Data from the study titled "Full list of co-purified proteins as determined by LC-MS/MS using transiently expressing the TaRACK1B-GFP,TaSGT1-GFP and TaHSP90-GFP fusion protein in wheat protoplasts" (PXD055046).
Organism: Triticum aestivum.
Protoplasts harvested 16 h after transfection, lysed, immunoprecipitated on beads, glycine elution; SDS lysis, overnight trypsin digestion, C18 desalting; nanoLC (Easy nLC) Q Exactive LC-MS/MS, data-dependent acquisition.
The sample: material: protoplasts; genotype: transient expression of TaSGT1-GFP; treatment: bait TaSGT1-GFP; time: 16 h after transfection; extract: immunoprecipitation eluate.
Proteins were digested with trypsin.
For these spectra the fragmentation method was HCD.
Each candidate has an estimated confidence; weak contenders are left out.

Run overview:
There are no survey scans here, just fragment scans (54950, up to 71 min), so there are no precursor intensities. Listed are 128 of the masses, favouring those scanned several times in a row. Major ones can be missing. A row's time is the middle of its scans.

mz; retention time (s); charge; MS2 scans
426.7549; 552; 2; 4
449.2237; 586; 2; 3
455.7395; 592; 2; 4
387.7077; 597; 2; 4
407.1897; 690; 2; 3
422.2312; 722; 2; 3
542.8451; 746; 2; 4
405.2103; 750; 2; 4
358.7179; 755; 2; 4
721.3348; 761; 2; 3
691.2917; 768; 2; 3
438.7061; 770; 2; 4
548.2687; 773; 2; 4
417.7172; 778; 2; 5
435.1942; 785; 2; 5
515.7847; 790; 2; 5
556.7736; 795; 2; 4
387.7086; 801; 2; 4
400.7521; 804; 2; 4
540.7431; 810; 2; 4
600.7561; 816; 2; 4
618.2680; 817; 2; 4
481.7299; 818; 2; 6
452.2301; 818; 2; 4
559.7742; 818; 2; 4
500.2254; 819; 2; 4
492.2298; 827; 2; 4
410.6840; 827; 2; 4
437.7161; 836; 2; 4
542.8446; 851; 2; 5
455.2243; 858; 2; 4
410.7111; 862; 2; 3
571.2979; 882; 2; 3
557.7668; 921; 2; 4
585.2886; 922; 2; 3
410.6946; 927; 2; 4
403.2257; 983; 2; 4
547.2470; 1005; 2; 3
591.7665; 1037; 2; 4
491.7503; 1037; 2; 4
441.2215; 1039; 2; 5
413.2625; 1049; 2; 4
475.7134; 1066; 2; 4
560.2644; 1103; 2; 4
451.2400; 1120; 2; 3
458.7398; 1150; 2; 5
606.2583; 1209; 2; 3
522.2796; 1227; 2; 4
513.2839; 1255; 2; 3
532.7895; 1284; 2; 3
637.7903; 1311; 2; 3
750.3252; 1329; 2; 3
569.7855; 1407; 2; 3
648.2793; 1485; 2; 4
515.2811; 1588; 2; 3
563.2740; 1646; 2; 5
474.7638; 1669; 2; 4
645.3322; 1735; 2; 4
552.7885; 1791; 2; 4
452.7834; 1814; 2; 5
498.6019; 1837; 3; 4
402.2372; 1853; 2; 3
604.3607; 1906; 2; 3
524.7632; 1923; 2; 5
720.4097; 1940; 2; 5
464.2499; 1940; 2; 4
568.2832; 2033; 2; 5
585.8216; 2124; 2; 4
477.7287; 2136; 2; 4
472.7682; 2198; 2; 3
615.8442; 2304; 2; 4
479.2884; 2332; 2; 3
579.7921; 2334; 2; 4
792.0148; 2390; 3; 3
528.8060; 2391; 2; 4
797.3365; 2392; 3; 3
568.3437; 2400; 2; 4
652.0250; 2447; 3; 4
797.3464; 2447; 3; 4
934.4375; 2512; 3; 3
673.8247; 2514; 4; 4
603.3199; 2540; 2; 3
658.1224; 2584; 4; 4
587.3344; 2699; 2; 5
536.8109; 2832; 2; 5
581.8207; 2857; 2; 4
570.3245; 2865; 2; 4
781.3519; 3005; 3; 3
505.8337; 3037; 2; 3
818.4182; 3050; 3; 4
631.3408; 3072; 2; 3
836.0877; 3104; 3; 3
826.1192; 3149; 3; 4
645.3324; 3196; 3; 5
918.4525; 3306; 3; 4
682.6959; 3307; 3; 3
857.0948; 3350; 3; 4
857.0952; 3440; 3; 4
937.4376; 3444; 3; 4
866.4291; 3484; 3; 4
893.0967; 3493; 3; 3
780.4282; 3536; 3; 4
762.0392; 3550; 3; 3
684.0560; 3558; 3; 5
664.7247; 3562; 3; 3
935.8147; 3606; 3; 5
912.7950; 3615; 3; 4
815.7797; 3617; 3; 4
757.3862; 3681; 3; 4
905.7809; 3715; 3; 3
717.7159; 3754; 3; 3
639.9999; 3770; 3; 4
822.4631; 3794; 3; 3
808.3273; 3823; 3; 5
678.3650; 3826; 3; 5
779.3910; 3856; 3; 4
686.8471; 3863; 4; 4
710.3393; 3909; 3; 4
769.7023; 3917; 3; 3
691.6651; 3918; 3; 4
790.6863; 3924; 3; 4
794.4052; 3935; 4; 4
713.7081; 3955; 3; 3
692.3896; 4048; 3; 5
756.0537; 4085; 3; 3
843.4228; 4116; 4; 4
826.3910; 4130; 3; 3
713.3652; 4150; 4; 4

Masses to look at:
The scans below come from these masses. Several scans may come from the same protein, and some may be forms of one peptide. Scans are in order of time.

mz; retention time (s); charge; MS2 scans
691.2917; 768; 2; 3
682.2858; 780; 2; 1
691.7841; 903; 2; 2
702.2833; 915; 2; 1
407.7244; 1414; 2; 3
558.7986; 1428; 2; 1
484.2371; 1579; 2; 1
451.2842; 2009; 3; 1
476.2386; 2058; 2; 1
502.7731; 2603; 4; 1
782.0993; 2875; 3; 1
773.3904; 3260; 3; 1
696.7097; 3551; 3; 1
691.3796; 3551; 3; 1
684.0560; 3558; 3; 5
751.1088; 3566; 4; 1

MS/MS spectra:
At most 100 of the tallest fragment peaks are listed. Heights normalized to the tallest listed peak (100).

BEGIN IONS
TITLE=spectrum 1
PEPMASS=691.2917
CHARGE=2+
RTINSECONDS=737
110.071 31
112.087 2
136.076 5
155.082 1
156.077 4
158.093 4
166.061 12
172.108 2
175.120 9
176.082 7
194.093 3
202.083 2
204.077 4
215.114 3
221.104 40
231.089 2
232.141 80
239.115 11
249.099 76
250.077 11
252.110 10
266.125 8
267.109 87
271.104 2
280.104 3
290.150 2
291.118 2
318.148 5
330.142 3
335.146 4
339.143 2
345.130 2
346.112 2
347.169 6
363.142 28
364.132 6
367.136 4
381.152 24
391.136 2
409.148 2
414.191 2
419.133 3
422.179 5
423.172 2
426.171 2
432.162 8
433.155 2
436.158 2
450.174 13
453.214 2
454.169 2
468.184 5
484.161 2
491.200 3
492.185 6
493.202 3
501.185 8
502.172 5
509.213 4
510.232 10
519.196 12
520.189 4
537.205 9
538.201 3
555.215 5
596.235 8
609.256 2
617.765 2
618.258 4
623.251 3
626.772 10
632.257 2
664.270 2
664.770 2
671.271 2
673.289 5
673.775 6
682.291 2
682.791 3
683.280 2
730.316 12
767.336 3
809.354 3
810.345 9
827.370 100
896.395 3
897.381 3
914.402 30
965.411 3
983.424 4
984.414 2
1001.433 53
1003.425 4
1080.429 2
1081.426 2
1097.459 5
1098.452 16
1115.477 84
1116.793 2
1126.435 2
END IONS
Fragment annotation:
mz,ion
827.370,y7+
267.109,b2+
1115.477,y10+
232.141,y2+
249.099,b2-H2O+
1001.433,y9+
110.071,imm(H)
914.402,y8+
363.142,b3-H2O+
381.152,b3+
1098.452,y10-NH3+
450.174,b4-H2O+
730.316,y6+
239.115,a2+
252.110,HN internal
626.772,y11++
510.232,y4+
537.205,b5-H2O+
175.120,y1+
810.345,y7-NH3+
596.235,PGYYD internal
347.169,y3+
1097.459,y10-H2O+
673.289,y5+
468.184,b4+
555.215,b5+
136.076,imm(Y)
509.213,b9-H2O++
618.258,y11-NH3++
158.093,y1-NH3+
983.424,y9-H2O+
897.381,y8-NH3+
809.354,y7-H2O+
896.395,y8-H2O+
215.114,y2-NH3+
682.791,prec-H2O++ 13C
493.202,y4-NH3+
330.142,y3-NH3+
682.291,prec-H2O++
426.171,HNSS internal
202.083,NS internal
339.143,HNS internal
984.414,y9-NH3+
617.765,y11-H2O++
414.191,y7++
112.087,imm(R-NH3)
155.082,PG internal
Interpretation: EHNSSPGYYDGR
How sure: firm, 99%
Source protein: Ribulose bisphosphate carboxylase small subunit, chloroplastic 2 (RBCS2, P26667) (or a close relative)

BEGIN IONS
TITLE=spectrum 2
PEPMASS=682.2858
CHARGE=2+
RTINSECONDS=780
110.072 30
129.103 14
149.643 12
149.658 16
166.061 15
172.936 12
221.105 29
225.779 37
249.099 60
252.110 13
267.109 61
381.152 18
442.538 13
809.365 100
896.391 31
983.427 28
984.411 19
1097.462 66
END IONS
Fragment annotation:
mz,ion
809.365,y7+
1097.462,y10+
267.109,b2+
249.099,b2-H2O+
896.391,y8+
110.072,imm(H)
983.427,y9+
381.152,b3+
252.110,HN internal
Interpretation: EHNSSPGYYD[Dehydrated]GR
How sure: speculative, 35%
Source protein: Ribulose bisphosphate carboxylase small subunit, chloroplastic 2 (RBCS2, P26667) (or a close relative), if the peptide is right

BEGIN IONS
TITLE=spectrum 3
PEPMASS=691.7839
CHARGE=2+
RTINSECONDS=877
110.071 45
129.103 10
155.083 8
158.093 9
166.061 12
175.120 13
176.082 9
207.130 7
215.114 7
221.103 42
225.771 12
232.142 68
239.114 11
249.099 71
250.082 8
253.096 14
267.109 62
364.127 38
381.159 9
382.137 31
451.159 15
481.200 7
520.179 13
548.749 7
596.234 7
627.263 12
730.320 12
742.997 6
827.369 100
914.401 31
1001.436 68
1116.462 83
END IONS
Relative to scan 1, this peptide measures about 0.98 Da heavier. The peaks in common include that scan's b2+, y1+, y2+, y6+, y7+, y8+ and y9+. Moved by the same mass, divided by the ion's charge: scan 1's b3+ to 382.137, y10+ to 1116.462, y11++ to 627.263.
Fragment annotation:
mz,ion
827.369,y7+
1116.462,y10+
249.099,b2-H2O+
232.142,y2+
1001.436,y9+
267.109,b2+
110.071,imm(H)
364.127,b3-H2O+
914.401,y8+
382.137,b3+
451.159,b4-H2O+
253.096,HN[Deamidated] internal
175.120,y1+
730.320,y6+
627.263,y11++
239.114,a2+
158.093,y1-NH3+
155.083,PG internal
215.114,y2-NH3+
596.234,PGYYD internal
Interpretation: EHN[Deamidated]SSPGYYDGR
How sure: firm, 99%
Source protein: Ribulose bisphosphate carboxylase small subunit, chloroplastic 2 (RBCS2, P26667) (or a close relative)

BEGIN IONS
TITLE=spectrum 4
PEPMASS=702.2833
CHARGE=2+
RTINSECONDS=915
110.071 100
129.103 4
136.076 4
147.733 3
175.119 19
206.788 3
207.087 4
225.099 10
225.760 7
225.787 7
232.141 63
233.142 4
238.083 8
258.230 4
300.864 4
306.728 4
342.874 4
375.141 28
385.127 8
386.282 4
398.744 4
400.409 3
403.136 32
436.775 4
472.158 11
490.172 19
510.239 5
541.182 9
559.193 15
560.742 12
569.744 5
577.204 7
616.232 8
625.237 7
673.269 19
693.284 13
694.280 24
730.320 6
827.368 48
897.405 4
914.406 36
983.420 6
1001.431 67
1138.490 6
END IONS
Fragment annotation:
mz,ion
110.071,imm(H)
1001.431,y9+
232.141,y2+
827.368,y7+
914.406,y8+
403.136,b3+
375.141,a3+
490.172,b4+
175.119,y1+
559.193,b5-H2O+
693.284,prec-H2O++
560.742,y10-H2O++
472.158,b4-H2O+
225.099,HS internal
238.083,a2+
385.127,b3-H2O+
577.204,b5+
730.320,y6+
983.420,y9-H2O+
1138.490,y10+
569.744,y10++
510.239,y4+
207.087,HS-H2O internal
136.076,imm(Y)
Interpretation: ENHSSPGYYDGR plus a sodium ion in place of a proton (+21.982 Da), site not determined
How sure: tentative, 60%
Other contenders: EHNSSPGYYDGR with a sodium ion in place of a proton (+21.982 Da); the site is not settled [speculative, 15%]
The order of two neighbouring residues is in doubt.

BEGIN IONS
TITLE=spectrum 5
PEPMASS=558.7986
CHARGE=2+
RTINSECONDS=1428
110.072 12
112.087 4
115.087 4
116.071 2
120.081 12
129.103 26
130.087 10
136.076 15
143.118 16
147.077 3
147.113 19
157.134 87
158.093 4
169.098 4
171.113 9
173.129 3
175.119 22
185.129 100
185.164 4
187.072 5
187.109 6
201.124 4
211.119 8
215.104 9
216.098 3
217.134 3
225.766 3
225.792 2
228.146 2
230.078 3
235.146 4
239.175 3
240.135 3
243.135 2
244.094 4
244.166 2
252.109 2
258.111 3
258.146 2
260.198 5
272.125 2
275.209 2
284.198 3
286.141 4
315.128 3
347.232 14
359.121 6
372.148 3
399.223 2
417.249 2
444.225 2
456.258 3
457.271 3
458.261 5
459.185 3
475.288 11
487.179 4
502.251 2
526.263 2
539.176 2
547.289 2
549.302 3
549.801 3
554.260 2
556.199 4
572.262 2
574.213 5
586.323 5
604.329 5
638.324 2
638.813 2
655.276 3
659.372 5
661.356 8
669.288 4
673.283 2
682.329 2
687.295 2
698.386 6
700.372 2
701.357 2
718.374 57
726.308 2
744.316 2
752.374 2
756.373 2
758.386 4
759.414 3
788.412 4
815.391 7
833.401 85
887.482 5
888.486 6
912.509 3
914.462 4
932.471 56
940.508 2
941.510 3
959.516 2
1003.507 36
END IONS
Fragment annotation:
mz,ion
185.129,b2+
157.134,a2+
833.401,y8+
718.374,y7+
932.471,y9+
1003.507,y10+
129.103,y1-H2O+
147.113,y1+
143.118,AV-CO internal
347.232,y3+
475.288,y4+
130.087,y1-NH3+
171.113,AV internal
215.104,VD internal
661.356,y6+
815.391,y8-H2O+
187.109,VD-CO internal
359.121,DGGE internal
586.323,y5-H2O+
260.198,y2+
187.072,GE internal
458.261,y4-NH3+
604.329,y5+
914.462,y9-H2O+
244.094,GGE internal
201.124,SL internal
286.141,AVD internal
284.198,b3+
173.129,SL-CO internal
230.078,DGG internal
258.111,EQ internal
216.098,QS internal
315.128,GEQ internal
399.223,b4+
272.125,VDG internal
Interpretation: IAVDGGEQSLK
How sure: firm, 99%
Source protein: CREG-like beta-barrel domain-containing protein (LOC123166124, A0A3B6TQ32)

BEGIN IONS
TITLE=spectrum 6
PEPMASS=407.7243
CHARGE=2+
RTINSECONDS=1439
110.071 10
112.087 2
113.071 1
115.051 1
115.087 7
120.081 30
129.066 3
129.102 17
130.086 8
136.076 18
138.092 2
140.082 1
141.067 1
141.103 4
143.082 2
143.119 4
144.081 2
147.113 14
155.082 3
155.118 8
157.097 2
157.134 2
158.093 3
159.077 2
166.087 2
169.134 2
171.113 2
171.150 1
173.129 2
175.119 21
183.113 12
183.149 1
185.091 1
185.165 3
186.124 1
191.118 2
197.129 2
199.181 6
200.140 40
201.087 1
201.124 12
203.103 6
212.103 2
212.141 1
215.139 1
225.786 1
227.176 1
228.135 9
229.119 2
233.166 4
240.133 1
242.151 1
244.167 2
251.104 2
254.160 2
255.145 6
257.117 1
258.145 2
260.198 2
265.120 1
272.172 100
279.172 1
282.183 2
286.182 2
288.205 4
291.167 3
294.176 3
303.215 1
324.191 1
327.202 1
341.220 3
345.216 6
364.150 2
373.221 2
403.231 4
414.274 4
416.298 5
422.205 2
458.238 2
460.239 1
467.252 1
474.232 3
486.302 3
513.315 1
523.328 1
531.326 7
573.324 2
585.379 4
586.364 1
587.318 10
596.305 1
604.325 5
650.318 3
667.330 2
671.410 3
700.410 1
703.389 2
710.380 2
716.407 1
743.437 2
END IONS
Fragment annotation:
mz,ion
272.172,y2+
200.140,a2+
175.119,y1+
587.318,y5+
228.135,b2+
255.145,y2-NH3+
341.220,b3+
158.093,y1-NH3+
474.232,y4+
254.160,y2-H2O+
112.087,imm(R-NH3)
324.191,b3-NH3+
Interpretation: NLLSDPR
How sure: speculative, 35%
Source protein: CREG-like beta-barrel domain-containing protein (LOC123166124, A0A3B6TQ32), if the peptide is right

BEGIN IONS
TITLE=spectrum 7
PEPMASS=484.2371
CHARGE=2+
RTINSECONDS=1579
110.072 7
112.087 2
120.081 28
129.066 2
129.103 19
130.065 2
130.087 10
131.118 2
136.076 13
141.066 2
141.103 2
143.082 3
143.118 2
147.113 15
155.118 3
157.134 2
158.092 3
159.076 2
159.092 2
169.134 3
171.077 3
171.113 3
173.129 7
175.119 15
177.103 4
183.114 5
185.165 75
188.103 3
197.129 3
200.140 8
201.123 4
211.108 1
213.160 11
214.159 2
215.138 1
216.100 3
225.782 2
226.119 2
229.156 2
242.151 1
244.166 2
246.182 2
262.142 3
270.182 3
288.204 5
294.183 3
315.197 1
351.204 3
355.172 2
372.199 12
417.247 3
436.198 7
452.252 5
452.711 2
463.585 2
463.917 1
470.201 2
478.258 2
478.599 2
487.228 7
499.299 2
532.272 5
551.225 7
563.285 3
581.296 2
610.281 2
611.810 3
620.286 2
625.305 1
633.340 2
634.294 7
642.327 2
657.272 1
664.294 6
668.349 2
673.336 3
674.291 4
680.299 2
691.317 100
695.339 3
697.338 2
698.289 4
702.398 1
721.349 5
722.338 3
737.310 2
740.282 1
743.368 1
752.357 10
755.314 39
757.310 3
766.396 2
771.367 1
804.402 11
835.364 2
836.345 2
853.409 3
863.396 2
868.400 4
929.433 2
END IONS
Fragment annotation:
mz,ion
691.317,y6-CH4SO+
185.165,a2+
755.314,y6+
120.081,imm(F)
175.119,y1+
372.199,y3-CH4SO+
213.160,b2+
804.402,y7-CH4SO+
634.294,y5-CH4SO+
487.228,y4-CH4SO+
436.198,y3+
551.225,y4+
532.272,b5+
868.400,y7+
698.289,y5+
417.247,b4+
158.092,y1-NH3+
270.182,b3+
112.087,imm(R-NH3)
737.310,y6-H2O+
Interpretation: VIGFDNM[Oxidation]R
How sure: firm, 99%
Source protein: Ribulose bisphosphate carboxylase small subunit, chloroplastic 2 (RBCS2, P26667)

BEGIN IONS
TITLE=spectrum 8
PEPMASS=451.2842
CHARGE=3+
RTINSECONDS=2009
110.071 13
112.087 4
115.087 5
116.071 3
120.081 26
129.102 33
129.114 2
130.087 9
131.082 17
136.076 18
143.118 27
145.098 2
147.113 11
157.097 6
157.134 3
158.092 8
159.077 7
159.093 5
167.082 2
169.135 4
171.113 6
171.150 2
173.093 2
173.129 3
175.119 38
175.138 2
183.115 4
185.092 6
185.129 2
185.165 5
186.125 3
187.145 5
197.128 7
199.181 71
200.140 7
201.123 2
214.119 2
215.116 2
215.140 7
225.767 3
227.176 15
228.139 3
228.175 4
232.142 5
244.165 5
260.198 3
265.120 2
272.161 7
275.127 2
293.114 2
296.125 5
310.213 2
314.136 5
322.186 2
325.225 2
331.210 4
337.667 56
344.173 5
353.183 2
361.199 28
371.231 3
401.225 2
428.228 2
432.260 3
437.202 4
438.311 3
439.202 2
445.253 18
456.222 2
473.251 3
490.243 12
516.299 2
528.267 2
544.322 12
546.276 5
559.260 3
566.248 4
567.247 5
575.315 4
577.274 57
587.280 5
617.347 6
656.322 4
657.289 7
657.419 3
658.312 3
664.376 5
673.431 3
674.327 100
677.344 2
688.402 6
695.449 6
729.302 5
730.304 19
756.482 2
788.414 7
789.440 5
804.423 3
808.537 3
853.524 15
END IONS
Fragment annotation:
mz,ion
175.119,y1+
445.253,y4+
131.082,a2+
853.524,y8+
544.322,y5+
158.092,y1-NH3+
159.077,b2+
272.161,b3+
695.449,b7+
244.165,a3+
232.142,y2+
112.087,imm(R-NH3)
331.210,y3+
808.537,b8+
371.231,b4+
428.228,y4-NH3+
129.114,imm(R)
215.116,y2-NH3+
756.482,y7+
Interpretation: SALVKPVIVNVGR
How sure: firm, 99%
Source protein: RNA helicase (CFC21_034491, A0A9R1F490)

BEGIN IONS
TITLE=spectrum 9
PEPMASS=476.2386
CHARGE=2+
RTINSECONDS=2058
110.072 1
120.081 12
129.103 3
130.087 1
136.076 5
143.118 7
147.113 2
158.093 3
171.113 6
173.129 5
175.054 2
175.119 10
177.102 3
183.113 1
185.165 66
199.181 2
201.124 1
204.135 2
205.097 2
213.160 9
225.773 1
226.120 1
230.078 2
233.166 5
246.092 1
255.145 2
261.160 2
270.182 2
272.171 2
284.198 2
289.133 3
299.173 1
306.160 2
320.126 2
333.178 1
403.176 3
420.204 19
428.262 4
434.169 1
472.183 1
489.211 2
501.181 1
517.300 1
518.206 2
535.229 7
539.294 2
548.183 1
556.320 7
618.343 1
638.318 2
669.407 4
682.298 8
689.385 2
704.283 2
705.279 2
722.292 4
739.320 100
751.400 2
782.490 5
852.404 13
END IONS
Against scan 7, this peptide measures about 16.00 Da lighter. The peaks in common include that scan's b2+, b3+ and y1+. Shifted by that mass: scan 7's y3+ to 420.204, y4+ to 535.229, y5+ to 682.298, y6+ to 739.320, y7+ to 852.404.
Fragment annotation:
mz,ion
739.320,y6+
185.165,a2+
420.204,y3+
852.404,y7+
120.081,imm(F)
175.119,y1+
213.160,b2+
682.298,y5+
535.229,y4+
143.118,IG-CO internal
171.113,IG internal
722.292,y6-NH3+
403.176,y3-NH3+
177.102,GF-CO internal
158.093,y1-NH3+
289.133,y2-NH3+
306.160,y2+
230.078,DN internal
320.126,GFD internal
518.206,y4-NH3+
270.182,b3+
205.097,GF internal
246.092,NM internal
434.169,GFDN internal
Interpretation: VIGFDNMR
How sure: firm, 99%
Source protein: Ribulose bisphosphate carboxylase small subunit, chloroplastic 2 (RBCS2, P26667)

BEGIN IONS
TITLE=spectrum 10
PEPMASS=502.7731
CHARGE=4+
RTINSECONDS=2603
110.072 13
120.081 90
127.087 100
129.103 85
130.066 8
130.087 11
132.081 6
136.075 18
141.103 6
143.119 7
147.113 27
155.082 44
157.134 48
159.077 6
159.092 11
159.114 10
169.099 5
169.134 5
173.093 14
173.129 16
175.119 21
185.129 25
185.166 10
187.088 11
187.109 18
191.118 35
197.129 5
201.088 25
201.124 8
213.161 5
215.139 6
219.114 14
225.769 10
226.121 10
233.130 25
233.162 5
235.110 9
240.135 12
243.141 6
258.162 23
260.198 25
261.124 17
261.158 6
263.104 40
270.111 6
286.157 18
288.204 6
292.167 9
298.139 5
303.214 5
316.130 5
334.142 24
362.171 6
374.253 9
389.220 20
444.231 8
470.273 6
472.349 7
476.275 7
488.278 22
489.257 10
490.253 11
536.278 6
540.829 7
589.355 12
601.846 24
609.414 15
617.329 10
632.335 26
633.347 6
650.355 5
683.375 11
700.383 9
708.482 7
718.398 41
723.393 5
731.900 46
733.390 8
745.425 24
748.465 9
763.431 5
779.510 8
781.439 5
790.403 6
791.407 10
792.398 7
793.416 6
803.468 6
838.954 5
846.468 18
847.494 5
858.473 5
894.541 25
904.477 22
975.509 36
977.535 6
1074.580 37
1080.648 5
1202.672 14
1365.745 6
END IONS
Fragment annotation:
mz,ion
120.081,imm(F)
157.134,a2+
731.900,y12++
1074.580,y9+
975.509,y8+
632.335,y5+
185.129,b2+
334.142,AFD internal
745.425,y6+
601.846,y10++
488.278,y12+++
175.119,y1+
389.220,PYK internal
846.468,y7+
136.075,imm(Y)
1202.672,y10+
683.375,y11++
617.329,PYKVE internal
374.253,y3+
1365.745,y11+
362.171,FDV internal
243.141,y4-H2O++
303.214,y2+
781.439,y13++
723.393,y12-NH3++
838.954,y14++
Interpretation: LAFDVPYKVETLEEAKR
How sure: firm, 99%
Source protein: CREG-like beta-barrel domain-containing protein (LOC123166124, A0A3B6TQ32)

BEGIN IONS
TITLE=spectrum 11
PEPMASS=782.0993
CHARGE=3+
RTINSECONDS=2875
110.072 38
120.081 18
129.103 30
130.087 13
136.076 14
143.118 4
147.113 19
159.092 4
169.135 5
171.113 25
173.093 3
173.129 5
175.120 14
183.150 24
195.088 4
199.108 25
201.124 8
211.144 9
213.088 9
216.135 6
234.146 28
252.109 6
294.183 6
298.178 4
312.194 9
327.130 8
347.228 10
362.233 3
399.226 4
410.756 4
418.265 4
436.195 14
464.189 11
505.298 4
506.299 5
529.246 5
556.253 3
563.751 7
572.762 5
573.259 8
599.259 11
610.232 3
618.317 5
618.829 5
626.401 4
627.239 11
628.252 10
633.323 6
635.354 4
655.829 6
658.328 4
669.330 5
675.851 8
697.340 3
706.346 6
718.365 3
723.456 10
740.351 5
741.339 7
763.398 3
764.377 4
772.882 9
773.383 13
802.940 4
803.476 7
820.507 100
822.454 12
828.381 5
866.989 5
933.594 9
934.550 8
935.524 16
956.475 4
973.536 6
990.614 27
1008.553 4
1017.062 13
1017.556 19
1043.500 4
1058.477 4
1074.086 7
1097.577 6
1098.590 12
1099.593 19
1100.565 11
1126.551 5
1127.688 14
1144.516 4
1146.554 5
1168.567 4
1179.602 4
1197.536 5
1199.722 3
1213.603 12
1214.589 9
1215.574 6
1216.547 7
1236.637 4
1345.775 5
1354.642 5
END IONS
Fragment annotation:
mz,ion
820.507,y8+
110.072,imm(H)
990.614,y10+
171.113,a2+
199.108,b2+
1017.556,y21++ 13C
120.081,imm(F)
175.120,y1+
1127.688,y11+
1017.062,y21++
723.456,y7+
312.194,b3+
933.594,y9+
803.476,y8-NH3+
294.183,b3-H2O+
706.346,b15++
973.536,y20++
866.989,y17++
1345.775,y13+
669.330,b14-NH3++
410.756,y8++
1008.553,y21-NH3++
399.226,b4+
626.401,y6+
298.178,PIS internal
802.940,y16++
362.233,y7++
697.340,b15-H2O++
Interpretation: TPISGGVQSATFAHGLPPPALAVR
How sure: firm, 99%
Source protein: CREG-like beta-barrel domain-containing protein (LOC123166124, A0A3B6TQ32)

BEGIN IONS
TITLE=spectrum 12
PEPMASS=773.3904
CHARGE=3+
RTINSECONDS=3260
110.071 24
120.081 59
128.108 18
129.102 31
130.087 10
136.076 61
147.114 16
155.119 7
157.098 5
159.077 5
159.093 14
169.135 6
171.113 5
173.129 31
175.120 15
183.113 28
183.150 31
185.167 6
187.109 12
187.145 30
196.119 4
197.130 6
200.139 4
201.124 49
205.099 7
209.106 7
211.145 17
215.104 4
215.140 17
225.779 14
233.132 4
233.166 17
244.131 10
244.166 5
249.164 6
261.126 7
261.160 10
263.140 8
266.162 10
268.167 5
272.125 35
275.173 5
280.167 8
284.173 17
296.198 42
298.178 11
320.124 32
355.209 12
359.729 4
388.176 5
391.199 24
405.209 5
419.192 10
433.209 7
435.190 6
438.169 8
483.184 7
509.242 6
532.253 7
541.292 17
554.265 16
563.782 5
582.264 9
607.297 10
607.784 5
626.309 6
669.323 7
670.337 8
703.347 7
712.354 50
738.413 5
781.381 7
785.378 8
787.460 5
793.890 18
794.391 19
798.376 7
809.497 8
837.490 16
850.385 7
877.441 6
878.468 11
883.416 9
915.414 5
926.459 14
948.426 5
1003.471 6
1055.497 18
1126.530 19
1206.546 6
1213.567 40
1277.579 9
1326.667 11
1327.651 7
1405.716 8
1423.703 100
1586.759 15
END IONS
Fragment annotation:
mz,ion
1423.703,y12+
136.076,imm(Y)
120.081,imm(F)
712.354,y12++
201.124,b2+
296.198,b3-H2O+
1213.567,y10+
272.125,GDV internal
320.124,FGD internal
173.129,a2+
183.150,PL-CO internal
129.102,y1-H2O+
187.145,TI-CO internal
183.113,b2-H2O+
110.071,imm(H)
794.391,y13++ 13C
1126.530,y9+
1055.497,y8+
793.890,y13++
233.166,IF-CO internal
284.173,y2+
541.292,y4+
211.145,PL internal
215.140,TI internal
147.114,y1+
1586.759,y13+
159.093,imm(W)
926.459,y7+
355.209,y3+
187.109,DV-CO internal
1326.667,y11+
298.178,PLS internal
130.087,y1-NH3+
607.297,y10++
261.160,IF internal
419.192,FGDV internal
266.162,y2-H2O+
1405.716,y12-H2O+
785.378,y13-NH3++
280.167,PLS-H2O internal
263.140,VY internal
670.337,y5+
261.126,YP internal
209.106,AH internal
433.209,IFGD internal
781.381,y6-NH3+
703.347,y12-H2O++
205.099,FG internal
197.130,TI-H2O internal
435.190,GDVY internal
877.441,b8-H2O+
563.782,y9++
159.077,SA internal
233.132,YP-CO internal
215.104,DV internal
Interpretation: VTIFGDVYPLSAEQQEWAHK
How sure: firm, 99%
Source protein: CREG-like beta-barrel domain-containing protein (LOC123166124, A0A3B6TQ32)

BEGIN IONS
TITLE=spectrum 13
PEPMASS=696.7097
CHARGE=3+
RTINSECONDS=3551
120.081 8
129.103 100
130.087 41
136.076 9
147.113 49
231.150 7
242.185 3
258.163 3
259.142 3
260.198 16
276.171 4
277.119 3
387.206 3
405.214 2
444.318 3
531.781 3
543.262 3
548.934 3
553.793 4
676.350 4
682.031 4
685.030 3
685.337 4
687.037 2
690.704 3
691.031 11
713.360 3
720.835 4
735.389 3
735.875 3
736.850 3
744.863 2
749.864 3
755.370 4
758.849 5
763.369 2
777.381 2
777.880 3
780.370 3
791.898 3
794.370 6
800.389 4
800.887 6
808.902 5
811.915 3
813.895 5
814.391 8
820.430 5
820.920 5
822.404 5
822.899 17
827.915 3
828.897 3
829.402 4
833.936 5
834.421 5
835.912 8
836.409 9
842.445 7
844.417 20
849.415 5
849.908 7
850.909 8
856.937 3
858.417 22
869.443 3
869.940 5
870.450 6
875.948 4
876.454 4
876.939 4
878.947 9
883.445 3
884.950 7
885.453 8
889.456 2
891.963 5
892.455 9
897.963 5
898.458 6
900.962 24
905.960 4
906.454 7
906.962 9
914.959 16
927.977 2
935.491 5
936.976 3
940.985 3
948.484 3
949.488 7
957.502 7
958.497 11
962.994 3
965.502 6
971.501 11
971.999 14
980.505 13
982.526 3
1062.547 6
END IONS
Fragment annotation:
mz,ion
129.103,y1-H2O+
147.113,y1+
130.087,y1-NH3+
858.417,b15++
822.899,b14++
260.198,y2+
914.959,b16++
971.999,y17-NH3++
980.505,y17++
971.501,b17++
691.031,prec-NH3+++
906.962,y16++
136.076,imm(Y)
814.391,b14-NH3++
120.081,imm(F)
849.908,b15-NH3++
906.454,b16-NH3++
842.445,y15++
1062.547,b9-NH3+
898.458,y16-NH3++
965.502,b8-NH3+
849.415,b15-H2O++
833.936,y15-NH3++
813.895,b14-H2O++
897.963,y16-H2O++
553.793,y10++
905.960,b16-H2O++
276.171,b2+
531.781,b9-NH3++
277.119,FE internal
690.704,prec-H2O+++
962.994,b17-NH3++
869.443,b7+
982.526,b8+
444.318,y4+
242.185,y2-H2O+
258.163,b2-H2O+
387.206,b3-H2O+
259.142,b2-NH3+
735.389,y13++
405.214,b3+
Interpretation: KFETLSYLPPLSTEALLK plus a potassium ion in place of a proton (+37.956 Da), site not determined
How sure: good, 90%
Source protein: Ribulose bisphosphate carboxylase small subunit, chloroplastic 2 (RBCS2, P26667)

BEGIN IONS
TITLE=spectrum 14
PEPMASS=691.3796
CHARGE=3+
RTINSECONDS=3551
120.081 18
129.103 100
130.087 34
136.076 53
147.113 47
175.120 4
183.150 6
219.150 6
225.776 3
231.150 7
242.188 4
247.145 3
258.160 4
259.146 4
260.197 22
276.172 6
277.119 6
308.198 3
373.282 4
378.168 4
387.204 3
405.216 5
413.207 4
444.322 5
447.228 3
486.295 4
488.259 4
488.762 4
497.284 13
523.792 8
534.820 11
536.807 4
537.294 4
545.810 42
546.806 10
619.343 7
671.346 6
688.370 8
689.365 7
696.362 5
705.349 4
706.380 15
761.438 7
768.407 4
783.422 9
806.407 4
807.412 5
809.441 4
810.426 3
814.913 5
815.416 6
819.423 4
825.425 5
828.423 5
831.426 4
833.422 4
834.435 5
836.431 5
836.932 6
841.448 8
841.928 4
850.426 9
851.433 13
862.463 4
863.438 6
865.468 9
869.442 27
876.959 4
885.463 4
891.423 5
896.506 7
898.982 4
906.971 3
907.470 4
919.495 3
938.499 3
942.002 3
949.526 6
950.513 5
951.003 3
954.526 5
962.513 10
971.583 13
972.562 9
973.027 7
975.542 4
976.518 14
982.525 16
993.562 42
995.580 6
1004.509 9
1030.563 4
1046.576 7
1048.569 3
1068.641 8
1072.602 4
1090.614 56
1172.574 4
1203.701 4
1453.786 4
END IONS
Relative to scan 13, the neutral mass is about 15.99 Da lighter. Shared peaks include that scan's b2+, b3+, b7+, b8+, y1+, y2+ and y4+. Shifted by that mass, divided by the ion's charge: scan 13's b14++ to 814.913, b15++ to 850.426, b16++ to 906.971, y10++ to 545.810, y16++ to 898.982.
Fragment annotation:
mz,ion
129.103,y1-H2O+
1090.614,y10+
136.076,imm(Y)
147.113,y1+
993.562,y9+
545.810,y10++
130.087,y1-NH3+
869.442,b7+
260.197,y2+
120.081,imm(F)
982.525,b8+
706.380,b6+
497.284,y9++
851.433,b7-H2O+
783.422,y7+
850.426,b15++
688.370,b6-H2O+
841.448,a7+
896.506,y8+
619.343,b5+
815.416,b14++ 13C
277.119,FE internal
276.172,b2+
814.913,b14++
954.526,a8+
444.322,y4+
405.216,b3+
259.146,b2-NH3+
258.160,b2-H2O+
1072.602,y10-H2O+
1203.701,y11+
806.407,b14-NH3++
898.982,y16++
1453.786,y13+
841.928,b15-NH3++
907.470,b16++ 13C
373.282,y3+
537.294,y10-NH3++
242.188,y2-H2O+
975.542,y9-H2O+
378.168,FET internal
536.807,y10-H2O++
308.198,LPP internal
387.204,b3-H2O+
906.971,b16++
Interpretation: KFETLSYLPPLSTEALLK, carrying a sodium ion in place of a proton (+21.982 Da) at an undetermined site
How sure: good, 90%
Source protein: Ribulose bisphosphate carboxylase small subunit, chloroplastic 2 (RBCS2, P26667)

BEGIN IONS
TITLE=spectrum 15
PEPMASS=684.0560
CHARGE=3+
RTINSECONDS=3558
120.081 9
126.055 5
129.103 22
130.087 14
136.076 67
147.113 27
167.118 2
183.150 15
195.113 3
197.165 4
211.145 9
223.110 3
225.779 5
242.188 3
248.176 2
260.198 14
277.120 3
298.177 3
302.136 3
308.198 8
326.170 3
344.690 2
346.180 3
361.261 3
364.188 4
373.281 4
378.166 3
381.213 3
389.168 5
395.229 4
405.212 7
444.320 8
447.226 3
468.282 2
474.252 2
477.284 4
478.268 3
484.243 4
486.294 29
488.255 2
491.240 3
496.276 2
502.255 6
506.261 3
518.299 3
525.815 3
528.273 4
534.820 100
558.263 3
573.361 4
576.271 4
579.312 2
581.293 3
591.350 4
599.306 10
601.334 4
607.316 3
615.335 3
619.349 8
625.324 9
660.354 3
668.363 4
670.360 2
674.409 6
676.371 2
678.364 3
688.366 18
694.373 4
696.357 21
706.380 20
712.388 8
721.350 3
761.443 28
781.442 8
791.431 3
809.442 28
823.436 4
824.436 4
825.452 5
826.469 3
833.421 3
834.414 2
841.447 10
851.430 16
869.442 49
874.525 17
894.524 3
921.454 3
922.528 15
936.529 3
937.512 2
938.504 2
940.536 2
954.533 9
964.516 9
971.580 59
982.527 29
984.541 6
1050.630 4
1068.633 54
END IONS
Against scan 14, this peptide measures about 21.97 Da lighter. The peaks in common include scan 14's b5+, b6+, b7+, b8+, y1+, y2+, y3+ and y4+. Shifted by that mass, divided by the ion's charge: scan 14's y7+ to 761.443, y8+ to 874.525, y9+ to 971.580, y9++ to 486.294, y10+ to 1068.633.
Fragment annotation:
mz,ion
534.820,y10++
136.076,imm(Y)
971.580,y9+
1068.633,y10+
869.442,b7+
982.527,b8+
486.294,y9++
761.443,y7+
147.113,y1+
129.103,y1-H2O+
706.380,b6+
688.366,b6-H2O+
874.525,y8+
851.430,b7-H2O+
183.150,LP-CO internal
130.087,y1-NH3+
260.198,y2+
599.306,PLSTEA internal
841.447,a7+
954.533,a8+
211.145,LP internal
964.516,b8-H2O+
625.324,PPLSTE internal
120.081,imm(F)
444.320,y4+
619.349,b5+
308.198,LPP internal
405.212,b3+
674.409,y6+
389.168,STEA internal
601.334,b5-H2O+
364.188,LSY internal
395.229,PPLS internal
591.350,a5+
373.281,y3+
1050.630,y10-H2O+
573.361,y5+
477.284,y9-H2O++
525.815,y10-H2O++
506.261,b4+
298.177,PLS internal
242.188,y2-H2O+
277.120,FE internal
378.166,FET internal
302.136,TEA internal
478.268,a4+
195.113,PP internal
346.180,LSY-H2O internal
344.690,b6-H2O++
488.255,b4-H2O+
167.118,PP-CO internal
496.276,PPLST internal
248.176,a2+
Interpretation: KFETLSYLPPLSTEALLK
How sure: firm, 99%
Source protein: Ribulose bisphosphate carboxylase small subunit, chloroplastic 2 (RBCS2, P26667)

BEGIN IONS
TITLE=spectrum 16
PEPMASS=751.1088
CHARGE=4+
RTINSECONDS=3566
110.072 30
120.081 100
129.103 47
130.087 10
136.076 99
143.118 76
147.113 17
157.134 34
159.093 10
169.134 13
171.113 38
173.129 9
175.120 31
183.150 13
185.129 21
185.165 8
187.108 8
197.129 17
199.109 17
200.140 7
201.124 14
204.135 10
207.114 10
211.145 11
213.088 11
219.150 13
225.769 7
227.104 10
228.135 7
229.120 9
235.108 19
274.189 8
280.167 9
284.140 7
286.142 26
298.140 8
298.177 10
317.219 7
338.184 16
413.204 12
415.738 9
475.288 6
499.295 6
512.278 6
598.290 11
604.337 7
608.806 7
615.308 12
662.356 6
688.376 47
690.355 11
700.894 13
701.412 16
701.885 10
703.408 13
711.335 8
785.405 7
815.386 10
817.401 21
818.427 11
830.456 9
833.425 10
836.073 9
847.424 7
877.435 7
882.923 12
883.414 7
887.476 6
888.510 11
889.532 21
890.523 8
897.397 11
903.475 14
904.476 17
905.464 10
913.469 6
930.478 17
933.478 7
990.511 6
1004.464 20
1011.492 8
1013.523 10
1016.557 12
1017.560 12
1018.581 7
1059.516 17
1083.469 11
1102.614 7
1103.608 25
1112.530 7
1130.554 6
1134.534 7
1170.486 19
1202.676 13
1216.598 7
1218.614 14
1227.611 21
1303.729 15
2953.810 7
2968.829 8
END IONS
Fragment annotation:
mz,ion
120.081,imm(F)
136.076,imm(Y)
143.118,a2+
171.113,b2+
175.120,y1+
110.072,imm(H)
286.142,b3+
817.401,y6+
1227.611,y10+
1059.516,y8+
930.478,y7+
1218.614,b11-NH3+
690.355,PDIQHV internal
298.140,PAE internal
1112.530,y9-H2O+
1130.554,y9+
913.469,y7-NH3+
Interpretation: GLDFPDIQHVINYDM[Oxidation]PAEIENYVHR
How sure: good, 90%
Source protein: RNA helicase (CFC21_034491, A0A9R1F490)

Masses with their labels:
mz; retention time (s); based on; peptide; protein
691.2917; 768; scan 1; EHNSSPGYYDGR; RBCS2 (or a close relative)
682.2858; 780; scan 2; EHNSSPGYYD[Dehydrated]GR (only a guess); RBCS2 (or a close relative), if the peptide is right
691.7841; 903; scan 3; EHN[Deamidated]SSPGYYDGR; RBCS2 (or a close relative)
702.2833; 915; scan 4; ENHSSPGYYDGR + a sodium ion in place of a proton (+21.982 Da) (site open) (uncertain); -
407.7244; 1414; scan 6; NLLSDPR (only a guess); CREG-like beta-barrel domain-containing protein (A0A3B6TQ32), if the peptide is right
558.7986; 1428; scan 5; IAVDGGEQSLK; CREG-like beta-barrel domain-containing protein (A0A3B6TQ32)
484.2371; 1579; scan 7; VIGFDNM[Oxidation]R; RBCS2
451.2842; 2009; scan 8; SALVKPVIVNVGR; RNA helicase (A0A9R1F490)
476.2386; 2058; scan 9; VIGFDNMR; RBCS2
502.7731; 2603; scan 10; LAFDVPYKVETLEEAKR; CREG-like beta-barrel domain-containing protein (A0A3B6TQ32)
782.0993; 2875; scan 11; TPISGGVQSATFAHGLPPPALAVR; CREG-like beta-barrel domain-containing protein (A0A3B6TQ32)
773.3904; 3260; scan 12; VTIFGDVYPLSAEQQEWAHK; CREG-like beta-barrel domain-containing protein (A0A3B6TQ32)
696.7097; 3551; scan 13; KFETLSYLPPLSTEALLK with a potassium ion in place of a proton (+37.956 Da); the site is not settled; RBCS2
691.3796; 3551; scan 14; KFETLSYLPPLSTEALLK, carrying a sodium ion in place of a proton (+21.982 Da) at an undetermined site; RBCS2
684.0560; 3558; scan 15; KFETLSYLPPLSTEALLK; RBCS2
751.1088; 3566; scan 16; GLDFPDIQHVINYDM[Oxidation]PAEIENYVHR; RNA helicase (A0A9R1F490)

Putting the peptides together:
- Scans 1, 3, 7, 9, 13, 14 and 15: 3 peptides of Ribulose bisphosphate carboxylase small subunit, chloroplastic 2 (RBCS2, P26667). These scans cover residues 58-75, 100-111 and 147-154 of its 175 residues. 1 of the peptides could also come from a close relative. Scan 2 may belong here too.
- Scans 5, 10, 11 and 12: 4 peptides of CREG-like beta-barrel domain-containing protein (LOC123166124, A0A3B6TQ32). These scans cover residues 99-122, 200-219, 272-282 and 330-346 of its 357 residues. Scan 6 may belong here too.
- Scans 8 and 16: 2 peptides of RNA helicase (CFC21_034491, A0A9R1F490). These scans cover residues 420-432 and 527-551 of its 658 residues.